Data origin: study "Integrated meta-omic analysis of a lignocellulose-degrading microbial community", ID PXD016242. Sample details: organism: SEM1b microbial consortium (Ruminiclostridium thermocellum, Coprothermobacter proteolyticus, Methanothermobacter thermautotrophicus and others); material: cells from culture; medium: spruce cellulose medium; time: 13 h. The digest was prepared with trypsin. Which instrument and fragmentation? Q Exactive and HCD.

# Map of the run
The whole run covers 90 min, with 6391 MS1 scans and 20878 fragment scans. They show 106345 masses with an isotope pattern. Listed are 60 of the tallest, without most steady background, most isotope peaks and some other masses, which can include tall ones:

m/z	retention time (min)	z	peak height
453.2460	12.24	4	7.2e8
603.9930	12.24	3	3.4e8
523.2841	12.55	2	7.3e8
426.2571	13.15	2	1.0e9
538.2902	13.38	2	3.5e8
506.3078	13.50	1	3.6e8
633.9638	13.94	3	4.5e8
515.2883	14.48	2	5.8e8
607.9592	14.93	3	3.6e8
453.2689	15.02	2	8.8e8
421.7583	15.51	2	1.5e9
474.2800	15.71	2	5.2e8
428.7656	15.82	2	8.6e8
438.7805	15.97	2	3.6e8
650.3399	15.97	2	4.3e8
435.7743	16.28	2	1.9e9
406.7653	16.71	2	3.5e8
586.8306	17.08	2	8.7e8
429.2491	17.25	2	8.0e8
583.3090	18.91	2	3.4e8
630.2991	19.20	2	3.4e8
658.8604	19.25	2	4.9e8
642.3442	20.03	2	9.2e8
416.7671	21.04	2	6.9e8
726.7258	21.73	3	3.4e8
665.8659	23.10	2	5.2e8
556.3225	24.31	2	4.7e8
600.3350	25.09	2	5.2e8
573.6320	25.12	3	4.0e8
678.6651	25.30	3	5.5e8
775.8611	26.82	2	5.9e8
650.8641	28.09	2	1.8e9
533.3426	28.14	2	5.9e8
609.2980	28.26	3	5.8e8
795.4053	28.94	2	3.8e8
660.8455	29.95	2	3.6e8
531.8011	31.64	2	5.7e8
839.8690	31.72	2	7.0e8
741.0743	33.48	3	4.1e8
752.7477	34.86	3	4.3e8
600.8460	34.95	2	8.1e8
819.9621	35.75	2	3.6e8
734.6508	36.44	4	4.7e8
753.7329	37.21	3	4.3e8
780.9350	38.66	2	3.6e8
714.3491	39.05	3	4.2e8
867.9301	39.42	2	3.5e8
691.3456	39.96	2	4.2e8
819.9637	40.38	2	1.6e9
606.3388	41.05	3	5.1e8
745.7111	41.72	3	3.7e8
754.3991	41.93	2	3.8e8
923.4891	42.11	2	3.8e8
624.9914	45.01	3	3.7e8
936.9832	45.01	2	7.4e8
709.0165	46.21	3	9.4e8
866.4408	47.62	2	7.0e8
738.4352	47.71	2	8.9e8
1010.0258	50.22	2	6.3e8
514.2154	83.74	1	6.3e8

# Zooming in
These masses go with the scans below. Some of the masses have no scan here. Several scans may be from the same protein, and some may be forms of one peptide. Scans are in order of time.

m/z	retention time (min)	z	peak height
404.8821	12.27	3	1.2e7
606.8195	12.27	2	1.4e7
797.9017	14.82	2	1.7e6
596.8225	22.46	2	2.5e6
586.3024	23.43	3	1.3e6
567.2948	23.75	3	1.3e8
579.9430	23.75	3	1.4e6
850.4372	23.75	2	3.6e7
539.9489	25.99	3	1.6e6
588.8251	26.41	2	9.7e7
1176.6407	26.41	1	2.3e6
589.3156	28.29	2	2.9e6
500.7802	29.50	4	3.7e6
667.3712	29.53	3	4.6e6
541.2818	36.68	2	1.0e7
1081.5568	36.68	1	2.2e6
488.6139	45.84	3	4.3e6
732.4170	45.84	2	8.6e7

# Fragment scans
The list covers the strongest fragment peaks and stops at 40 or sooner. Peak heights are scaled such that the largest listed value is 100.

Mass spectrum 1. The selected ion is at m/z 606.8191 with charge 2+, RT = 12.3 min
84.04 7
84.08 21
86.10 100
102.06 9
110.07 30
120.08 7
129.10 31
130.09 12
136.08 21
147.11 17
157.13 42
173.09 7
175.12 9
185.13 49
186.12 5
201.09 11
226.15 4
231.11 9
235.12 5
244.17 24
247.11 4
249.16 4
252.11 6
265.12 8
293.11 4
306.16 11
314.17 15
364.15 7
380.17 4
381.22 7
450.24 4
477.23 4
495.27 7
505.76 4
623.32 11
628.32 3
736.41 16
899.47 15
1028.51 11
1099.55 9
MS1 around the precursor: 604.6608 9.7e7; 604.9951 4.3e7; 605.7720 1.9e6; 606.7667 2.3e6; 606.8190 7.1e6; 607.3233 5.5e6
Explained peaks: 84.04: Imm-E-H2O; 84.08: Imm-K-NH3; 86.10: Imm-L/I; 102.06: Imm-E; 110.07: Imm-H; 129.10: y1-H2O; 130.09: y1-NH3; 136.08: Imm-Y; 147.11: y1; 157.13: a2; 173.09: int(AE-CO); 185.13: b2; 201.09: int(AE); 226.15: y2-H2O; 235.12: int(HP); 244.17: y2; 252.11: int(NH); 265.12: int(EY-CO); 293.11: int(EY); 314.17: b3; 364.15: int(AEY); 380.17: int(QNH); 381.22: y3; 450.24: y7²⁺; 477.23: b4; 495.27: y4; 505.76: y8-H2O²⁺; 623.32: y5; 736.41: y6; 899.47: y7; 1028.51: y8; 1099.55: y9
Proposed peptide: IAEYLQNHPK, 90%
From: O-acetylhomoserine/O-acetylserine sulfhydrylase (Cthe_1842, A3DGI4, Acetivibrio thermocellus)

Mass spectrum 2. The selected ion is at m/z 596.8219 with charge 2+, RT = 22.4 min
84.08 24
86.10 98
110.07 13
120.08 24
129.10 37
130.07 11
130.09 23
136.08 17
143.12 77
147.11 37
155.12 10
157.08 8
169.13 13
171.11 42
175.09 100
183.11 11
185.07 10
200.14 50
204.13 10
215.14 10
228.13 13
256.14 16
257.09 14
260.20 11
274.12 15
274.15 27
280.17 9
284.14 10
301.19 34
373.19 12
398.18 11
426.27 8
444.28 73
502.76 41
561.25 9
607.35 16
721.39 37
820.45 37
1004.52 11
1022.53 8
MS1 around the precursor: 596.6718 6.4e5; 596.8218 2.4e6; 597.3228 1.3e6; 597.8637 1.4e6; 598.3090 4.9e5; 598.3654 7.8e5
Explained peaks: 84.08: Imm-K-NH3; 86.10: Imm-L/I; 129.10: y1-H2O; 130.09: y1-NH3; 136.08: Imm-Y; 143.12: a2; 147.11: y1; 171.11: b2; 260.20: y2; 274.12: int(AW[Oxidation]); 373.19: b3; 426.27: y4-H2O; 444.28: y4; 502.76: y8-H2O²⁺; 607.35: y5; 721.39: y6; 820.45: y7; 1004.52: y8-H2O; 1022.53: y8
Proposed peptide: VAW[Oxidation]VNYPSLK, 90%
From: O-acetylhomoserine/O-acetylserine sulfhydrylase (Cthe_1842, A3DGI4, Acetivibrio thermocellus)

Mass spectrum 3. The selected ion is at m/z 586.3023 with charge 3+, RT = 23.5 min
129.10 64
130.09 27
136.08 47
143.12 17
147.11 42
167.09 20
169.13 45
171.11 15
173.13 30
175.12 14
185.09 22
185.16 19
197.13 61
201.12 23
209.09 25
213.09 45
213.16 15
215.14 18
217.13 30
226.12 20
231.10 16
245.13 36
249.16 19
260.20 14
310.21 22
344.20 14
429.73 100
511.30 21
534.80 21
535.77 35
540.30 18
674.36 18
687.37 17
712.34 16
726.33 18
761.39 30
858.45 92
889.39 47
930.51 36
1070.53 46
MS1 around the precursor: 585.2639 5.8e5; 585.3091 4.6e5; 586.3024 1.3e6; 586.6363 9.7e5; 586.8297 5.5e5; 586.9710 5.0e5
Explained peaks: 129.10: y1-H2O; 130.09: y1-NH3; 136.08: Imm-Y; 143.12: int(GL-CO); 147.11: y1; 169.13: int(PV-CO); 171.11: int(GL); 185.09: int(PS); 185.16: int(VL-CO); 197.13: int(PV); 213.09: int(PD); 213.16: int(VL); 215.14: int(LT); 217.13: a2; 231.10: int(TE); 245.13: b2; 260.20: y2; 310.21: int(PVL); 344.20: b3; 429.73: y7²⁺; 511.30: y4; 535.77: y9²⁺; 540.30: int(PVLTE); 674.36: y5; 687.37: b6; 712.34: int(PSYH[Carbamidomethyl]GL); 761.39: y6; 858.45: y7; 1070.53: y9
Proposed peptide: FPVLTEPDPSYH[Carbamidomethyl]GLK, 75%
From: O-acetylhomoserine/O-acetylserine sulfhydrylase (Cthe_1842, A3DGI4, Acetivibrio thermocellus), if the peptide is right

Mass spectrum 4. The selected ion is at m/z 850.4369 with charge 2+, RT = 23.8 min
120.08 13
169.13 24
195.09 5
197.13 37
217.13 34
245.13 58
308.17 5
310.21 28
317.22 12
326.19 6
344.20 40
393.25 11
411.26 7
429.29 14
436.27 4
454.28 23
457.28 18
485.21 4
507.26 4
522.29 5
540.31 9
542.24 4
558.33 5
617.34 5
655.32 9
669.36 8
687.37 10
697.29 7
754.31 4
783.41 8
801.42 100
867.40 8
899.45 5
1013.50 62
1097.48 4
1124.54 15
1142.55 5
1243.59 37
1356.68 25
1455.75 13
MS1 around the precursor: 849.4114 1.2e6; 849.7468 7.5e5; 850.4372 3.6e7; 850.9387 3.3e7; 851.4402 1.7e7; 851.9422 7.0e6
Explained peaks: 120.08: Imm-F; 169.13: int(PV-CO); 195.09: int(HG); 197.13: int(PV); 217.13: a2; 245.13: b2; 308.17: int(HGL); 310.21: int(PVL); 317.22: y3; 326.19: b3-H2O; 344.20: b3; 411.26: int(PVLT); 429.29: a4; 436.27: y4-H2O; 454.28: y4; 457.28: b4; 485.21: int(PSYH); 507.26: y9²⁺; 542.24: int(PSYHG); 558.33: b5; 617.34: y5; 655.32: int(PSYHGL); 669.36: b6-H2O; 687.37: b6; 697.29: int(PDPSYH); 783.41: y7-H2O; 801.42: y7; 899.45: b8; 1013.50: y9; 1124.54: y10-H2O; 1142.55: y10; 1243.59: y11; 1356.68: y12; 1455.75: y13
Proposed peptide: FPVLTEPDPSYHGLK, 99%
From: O-acetylhomoserine/O-acetylserine sulfhydrylase (Cthe_1842, A3DGI4, Acetivibrio thermocellus)

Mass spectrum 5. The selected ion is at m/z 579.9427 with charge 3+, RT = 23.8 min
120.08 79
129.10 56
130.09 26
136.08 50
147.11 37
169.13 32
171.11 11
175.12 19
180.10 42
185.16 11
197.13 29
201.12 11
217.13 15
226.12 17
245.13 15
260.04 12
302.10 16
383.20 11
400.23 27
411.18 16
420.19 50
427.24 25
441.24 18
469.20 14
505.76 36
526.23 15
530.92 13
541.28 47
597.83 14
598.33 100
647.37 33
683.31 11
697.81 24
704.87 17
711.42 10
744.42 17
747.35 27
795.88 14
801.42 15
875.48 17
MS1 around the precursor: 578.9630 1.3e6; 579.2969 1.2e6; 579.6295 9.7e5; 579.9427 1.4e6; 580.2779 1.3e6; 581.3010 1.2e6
Explained peaks: 120.08: Imm-F; 129.10: y1-H2O; 130.09: y1-NH3; 136.08: Imm-Y; 147.11: y1; 217.13: a2; 245.13: b2; 526.23: y9²⁺; 530.92: y14³⁺; 697.81: y12²⁺; 747.35: y13²⁺; 795.88: y14²⁺; 801.42: y7
Proposed peptide: FPVLTEPDPSYHGLK, carrying a calcium ion in place of two protons (+37.947 Da) at an undetermined site, 40%
From: O-acetylhomoserine/O-acetylserine sulfhydrylase (Cthe_1842, A3DGI4, Acetivibrio thermocellus), if the peptide is right

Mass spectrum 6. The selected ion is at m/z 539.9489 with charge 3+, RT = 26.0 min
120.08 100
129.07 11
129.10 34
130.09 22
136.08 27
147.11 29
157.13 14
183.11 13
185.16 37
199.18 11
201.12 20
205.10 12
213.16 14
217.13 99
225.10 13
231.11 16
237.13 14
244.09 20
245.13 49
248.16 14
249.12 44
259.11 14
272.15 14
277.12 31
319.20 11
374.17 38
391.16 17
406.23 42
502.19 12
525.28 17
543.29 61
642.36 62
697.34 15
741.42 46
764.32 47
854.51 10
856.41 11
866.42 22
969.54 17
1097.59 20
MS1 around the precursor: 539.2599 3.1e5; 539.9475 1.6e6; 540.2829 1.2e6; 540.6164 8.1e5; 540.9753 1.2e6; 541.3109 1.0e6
Explained peaks: 120.08: Imm-F; 129.07: int(GA); 129.10: y1-H2O; 130.09: y1-NH3; 147.11: y1; 185.16: int(IV-CO); 205.10: int(FG); 213.16: int(IV); 217.13: a2; 225.10: int(HS); 237.13: int(VH); 244.09: int(GAD); 245.13: b2; 248.16: y2; 249.12: int(FE-CO); 259.11: int(FE-H2O); 272.15: y5²⁺; 277.12: int(FE); 319.20: y3; 374.17: b3; 391.16: int(FGAD); 406.23: y4; 525.28: y5-H2O; 543.29: y5; 642.36: y6; 741.42: y7; 764.32: b7; 854.51: y8; 969.54: y9; 1097.59: y11
Proposed peptide: PFEFGADIVVHSATK, 99%
From: O-acetylhomoserine/O-acetylserine sulfhydrylase (Cthe_1842, A3DGI4, Acetivibrio thermocellus)

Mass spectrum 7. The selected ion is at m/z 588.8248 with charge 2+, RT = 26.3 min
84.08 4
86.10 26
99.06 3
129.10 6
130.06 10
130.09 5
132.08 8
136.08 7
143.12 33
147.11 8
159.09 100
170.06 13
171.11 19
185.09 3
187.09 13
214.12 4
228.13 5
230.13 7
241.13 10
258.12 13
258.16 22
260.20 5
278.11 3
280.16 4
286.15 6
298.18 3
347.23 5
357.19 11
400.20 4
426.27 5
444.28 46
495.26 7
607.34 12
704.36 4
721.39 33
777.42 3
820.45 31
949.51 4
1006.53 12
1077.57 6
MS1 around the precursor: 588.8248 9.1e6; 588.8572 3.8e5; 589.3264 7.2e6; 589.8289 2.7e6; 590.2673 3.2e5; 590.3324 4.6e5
Compared with scan 2, this peptide measures about 15.99 Da lighter. Recurring here: scan 2's b2, y1, y2, y4, y5, y6 and y7. Moved by the same mass: scan 2's b3 to 357.19, y8 to 1006.53.
Explained peaks: 84.08: Imm-K-NH3; 86.10: Imm-L/I; 129.10: y1-H2O; 130.09: y1-NH3; 136.08: Imm-Y; 143.12: a2; 147.11: y1; 159.09: Imm-W; 171.11: b2; 185.09: int(PS); 214.12: int(VN); 230.13: int(AW-CO); 258.12: int(AW); 258.16: int(WV-CO); 260.20: y2; 278.11: int(NY); 280.16: int(PSL-H2O); 286.15: int(WV); 298.18: int(PSL); 347.23: y3; 357.19: b3; 400.20: int(WVN); 426.27: y4-H2O; 444.28: y4; 495.26: y8-NH3²⁺; 607.34: y5; 704.36: y6-NH3; 721.39: y6; 820.45: y7; 1006.53: y8; 1077.57: y9
Proposed peptide: VAWVNYPSLK, 99%
From: O-acetylhomoserine/O-acetylserine sulfhydrylase (Cthe_1842, A3DGI4, Acetivibrio thermocellus)

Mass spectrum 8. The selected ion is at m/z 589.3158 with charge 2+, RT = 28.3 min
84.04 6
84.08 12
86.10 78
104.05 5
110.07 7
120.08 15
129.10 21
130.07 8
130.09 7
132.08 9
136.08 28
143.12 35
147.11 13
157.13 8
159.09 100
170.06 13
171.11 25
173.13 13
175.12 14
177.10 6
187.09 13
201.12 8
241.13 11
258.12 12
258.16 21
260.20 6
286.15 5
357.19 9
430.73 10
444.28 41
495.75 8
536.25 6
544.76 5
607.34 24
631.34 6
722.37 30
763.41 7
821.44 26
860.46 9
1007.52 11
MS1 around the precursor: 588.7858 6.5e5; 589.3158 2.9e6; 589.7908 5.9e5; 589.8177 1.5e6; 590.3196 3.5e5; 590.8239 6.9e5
Compared with scan 7, this peptide measures about 0.98 Da heavier. The peaks in common include scan 7's b2, b3, y1, y2, y4 and y5. Moved by the same mass: scan 7's y6 to 722.37, y7 to 821.44, y8 to 1007.52.
Explained peaks: 84.08: Imm-K-NH3; 86.10: Imm-L/I; 129.10: y1-H2O; 130.09: y1-NH3; 136.08: Imm-Y; 143.12: a2; 147.11: y1; 159.09: Imm-W; 171.11: b2; 173.13: int(SL-CO); 201.12: int(SL); 258.12: int(AW); 258.16: int(WV-CO); 260.20: y2; 286.15: int(WV); 357.19: b3; 444.28: y4; 495.75: y8-NH3²⁺; 607.34: y5; 722.37: y6; 821.44: y7; 1007.52: y8
Proposed peptide: VAWVN[Deamidated]YPSLK, 99%
From: O-acetylhomoserine/O-acetylserine sulfhydrylase (Cthe_1842, A3DGI4, Acetivibrio thermocellus)

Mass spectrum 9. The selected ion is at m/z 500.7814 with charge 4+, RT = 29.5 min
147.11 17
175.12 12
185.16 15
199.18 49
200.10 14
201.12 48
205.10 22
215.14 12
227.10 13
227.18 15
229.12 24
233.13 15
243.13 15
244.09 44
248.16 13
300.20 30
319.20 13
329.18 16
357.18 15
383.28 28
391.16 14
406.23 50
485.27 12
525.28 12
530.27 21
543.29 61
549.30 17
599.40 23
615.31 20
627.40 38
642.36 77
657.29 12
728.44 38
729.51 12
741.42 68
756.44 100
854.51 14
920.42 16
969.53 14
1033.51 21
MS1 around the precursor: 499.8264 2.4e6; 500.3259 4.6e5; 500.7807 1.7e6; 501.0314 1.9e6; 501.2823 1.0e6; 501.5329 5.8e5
Against scan 6, this peptide measures about 382.27 Da heavier. The peaks in common include scan 6's y2, y3, y4, y5, y6, y7, y8 and y9. Moved by the same mass: scan 6's b2 to 627.40 (b5 here), b3 to 756.44 (b6 here).
Explained peaks: 147.11: y1; 199.18: a2; 201.12: int(DI-CO); 205.10: int(FG); 227.18: b2; 229.12: int(DI); 244.09: int(GAD); 248.16: y2; 319.20: y3; 357.18: int(GADI); 383.28: b3; 391.16: int(FGAD); 406.23: y4; 485.27: y9²⁺; 525.28: y5-H2O; 530.27: int(RPFE); 543.29: y5; 549.30: y11²⁺; 599.40: a5; 627.40: b5; 642.36: y6; 728.44: a6; 741.42: y7; 756.44: b6; 854.51: y8; 969.53: y9
Proposed peptide: LIRPFEFGADIVVHSATK, 99%
From: O-acetylhomoserine/O-acetylserine sulfhydrylase (Cthe_1842, A3DGI4, Acetivibrio thermocellus)

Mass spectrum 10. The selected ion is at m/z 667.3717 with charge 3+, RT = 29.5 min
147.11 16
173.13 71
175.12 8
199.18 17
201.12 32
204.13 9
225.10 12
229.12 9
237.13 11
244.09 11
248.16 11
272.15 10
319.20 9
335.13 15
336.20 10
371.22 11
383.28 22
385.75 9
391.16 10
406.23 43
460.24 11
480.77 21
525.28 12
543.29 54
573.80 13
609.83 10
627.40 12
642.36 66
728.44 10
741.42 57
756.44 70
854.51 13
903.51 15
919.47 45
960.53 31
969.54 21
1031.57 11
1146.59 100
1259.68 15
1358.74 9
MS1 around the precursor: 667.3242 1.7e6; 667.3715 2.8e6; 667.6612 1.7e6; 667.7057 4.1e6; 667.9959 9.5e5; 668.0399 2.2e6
Same neutral mass as scan 9, in a different charge state and at about the same time. The peaks in common include that scan's y2, y3, y4, y5, y6, y7, y8 and y9.
Explained peaks: 147.11: y1; 199.18: a2; 201.12: int(DI-CO); 225.10: int(HS); 229.12: int(DI); 237.13: int(VH); 244.09: int(GAD); 248.16: y2; 272.15: y5²⁺; 319.20: y3; 336.20: int(VVH); 371.22: y7²⁺; 383.28: b3; 391.16: int(FGAD); 406.23: y4; 480.77: b8²⁺; 525.28: y5-H2O; 543.29: y5; 573.80: b10²⁺; 627.40: b5; 642.36: y6; 728.44: a6; 741.42: y7; 756.44: b6; 854.51: y8; 903.51: b7; 960.53: b8; 969.54: y9; 1031.57: b9; 1146.59: b10; 1259.68: b11; 1358.74: b12
Proposed peptide: LIRPFEFGADIVVHSATK, 99%
From: O-acetylhomoserine/O-acetylserine sulfhydrylase (Cthe_1842, A3DGI4, Acetivibrio thermocellus)

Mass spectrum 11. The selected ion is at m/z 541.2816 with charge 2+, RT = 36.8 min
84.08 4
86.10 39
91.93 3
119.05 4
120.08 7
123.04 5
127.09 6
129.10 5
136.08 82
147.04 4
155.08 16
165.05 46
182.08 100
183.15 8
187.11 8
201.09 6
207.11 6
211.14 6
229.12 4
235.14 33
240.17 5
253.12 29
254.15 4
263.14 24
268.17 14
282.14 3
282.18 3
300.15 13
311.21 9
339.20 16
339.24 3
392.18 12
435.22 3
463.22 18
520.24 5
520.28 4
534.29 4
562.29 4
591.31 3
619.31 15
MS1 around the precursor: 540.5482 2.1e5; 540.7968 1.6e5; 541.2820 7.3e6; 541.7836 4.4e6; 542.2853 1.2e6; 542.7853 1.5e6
Explained peaks: 86.10: Imm-L/I; 127.09: int(GP-CO); 136.08: Imm-Y; 155.08: int(GP); 182.08: y1; 183.15: int(PL-CO); 201.09: int(EA); 211.14: int(PL); 229.12: int(VE); 235.14: a2; 253.12: y2; 254.15: int(VGP); 263.14: b2; 268.17: int(GPL); 282.14: int(VEA-H2O); 282.18: int(PLA); 300.15: int(VEA); 339.20: int(GPLA); 392.18: b3; 435.22: a4; 463.22: b4; 520.28: y5; 534.29: a5; 562.29: b5; 591.31: a6; 619.31: b6
Proposed peptide: YVEAVGPLAY, 99%
From: O-acetylhomoserine/O-acetylserine sulfhydrylase (Cthe_1842, A3DGI4, Acetivibrio thermocellus)

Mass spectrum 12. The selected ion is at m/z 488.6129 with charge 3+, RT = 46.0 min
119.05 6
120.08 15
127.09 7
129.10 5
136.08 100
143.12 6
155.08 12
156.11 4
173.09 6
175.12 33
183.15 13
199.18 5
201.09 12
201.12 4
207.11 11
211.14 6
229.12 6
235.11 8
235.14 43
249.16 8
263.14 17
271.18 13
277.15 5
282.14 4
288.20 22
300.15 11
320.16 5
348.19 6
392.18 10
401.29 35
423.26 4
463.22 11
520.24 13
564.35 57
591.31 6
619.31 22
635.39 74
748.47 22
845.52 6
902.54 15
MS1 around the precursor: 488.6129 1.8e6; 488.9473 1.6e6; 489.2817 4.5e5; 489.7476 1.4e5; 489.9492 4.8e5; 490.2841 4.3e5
Against scan 11, the neutral mass is about 382.27 Da heavier. The peaks in common include scan 11's b2, b3, b4 and b6. Moved by the same mass: scan 11's y1 to 564.35 (y4 here), y2 to 635.39 (y5 here), y5 to 902.54 (y8 here).
Explained peaks: 127.09: int(GP-CO); 136.08: Imm-Y; 155.08: int(GP); 173.09: int(EA-CO); 175.12: y1; 183.15: int(PL-CO); 201.09: int(EA); 201.12: int(VE-CO); 207.11: int(AY-CO); 211.14: int(PL); 229.12: int(VE); 235.11: int(AY); 235.14: a2; 249.16: int(YI-CO); 263.14: b2; 271.18: y2-NH3; 277.15: int(YI); 282.14: int(VEA-H2O); 288.20: y2; 300.15: int(VEA); 348.19: int(LAY); 392.18: b3; 401.29: y3; 423.26: y7²⁺; 463.22: b4; 564.35: y4; 591.31: a6; 619.31: b6; 635.39: y5; 748.47: y6; 845.52: y7; 902.54: y8
Proposed peptide: YVEAVGPLAYIIR, 99%
From: O-acetylhomoserine/O-acetylserine sulfhydrylase (Cthe_1842, A3DGI4, Acetivibrio thermocellus)

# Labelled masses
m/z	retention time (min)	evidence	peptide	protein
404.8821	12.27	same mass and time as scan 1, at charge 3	IAEYLQNHPK	O-acetylhomoserine/O-acetylserine sulfhydrylase (A3DGI4)
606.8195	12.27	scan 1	IAEYLQNHPK	O-acetylhomoserine/O-acetylserine sulfhydrylase (A3DGI4)
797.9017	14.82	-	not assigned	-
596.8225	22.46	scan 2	VAW[Oxidation]VNYPSLK	O-acetylhomoserine/O-acetylserine sulfhydrylase (A3DGI4)
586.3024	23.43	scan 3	FPVLTEPDPSYH[Carbamidomethyl]GLK (uncertain)	O-acetylhomoserine/O-acetylserine sulfhydrylase (A3DGI4), if the peptide is right
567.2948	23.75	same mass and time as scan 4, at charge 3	FPVLTEPDPSYHGLK	O-acetylhomoserine/O-acetylserine sulfhydrylase (A3DGI4)
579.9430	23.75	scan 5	FPVLTEPDPSYHGLK and a calcium ion in place of two protons (+37.947 Da), position not fixed by the fragments (only a guess)	O-acetylhomoserine/O-acetylserine sulfhydrylase (A3DGI4), if the peptide is right
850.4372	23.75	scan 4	FPVLTEPDPSYHGLK	O-acetylhomoserine/O-acetylserine sulfhydrylase (A3DGI4)
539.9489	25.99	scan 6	PFEFGADIVVHSATK	O-acetylhomoserine/O-acetylserine sulfhydrylase (A3DGI4)
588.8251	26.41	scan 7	VAWVNYPSLK	O-acetylhomoserine/O-acetylserine sulfhydrylase (A3DGI4)
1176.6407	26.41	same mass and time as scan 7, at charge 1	VAWVNYPSLK	O-acetylhomoserine/O-acetylserine sulfhydrylase (A3DGI4)
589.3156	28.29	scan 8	VAWVN[Deamidated]YPSLK	O-acetylhomoserine/O-acetylserine sulfhydrylase (A3DGI4)
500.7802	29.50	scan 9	LIRPFEFGADIVVHSATK	O-acetylhomoserine/O-acetylserine sulfhydrylase (A3DGI4)
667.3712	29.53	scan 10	LIRPFEFGADIVVHSATK	O-acetylhomoserine/O-acetylserine sulfhydrylase (A3DGI4)
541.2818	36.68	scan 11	YVEAVGPLAY	O-acetylhomoserine/O-acetylserine sulfhydrylase (A3DGI4)
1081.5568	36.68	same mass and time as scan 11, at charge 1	YVEAVGPLAY	O-acetylhomoserine/O-acetylserine sulfhydrylase (A3DGI4)
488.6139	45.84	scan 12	YVEAVGPLAYIIR	O-acetylhomoserine/O-acetylserine sulfhydrylase (A3DGI4)
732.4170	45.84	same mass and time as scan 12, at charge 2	YVEAVGPLAYIIR	O-acetylhomoserine/O-acetylserine sulfhydrylase (A3DGI4)

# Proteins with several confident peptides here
- Scans 1, 2, 4, 6, 7, 8, 9, 10, 11 and 12: 7 peptides of O-acetylhomoserine/O-acetylserine sulfhydrylase (Cthe_1842, A3DGI4, Acetivibrio thermocellus). These scans cover residues 192-209, 236-263 and 305-324 of its 430 residues. Scans 3 and 5 may belong here too.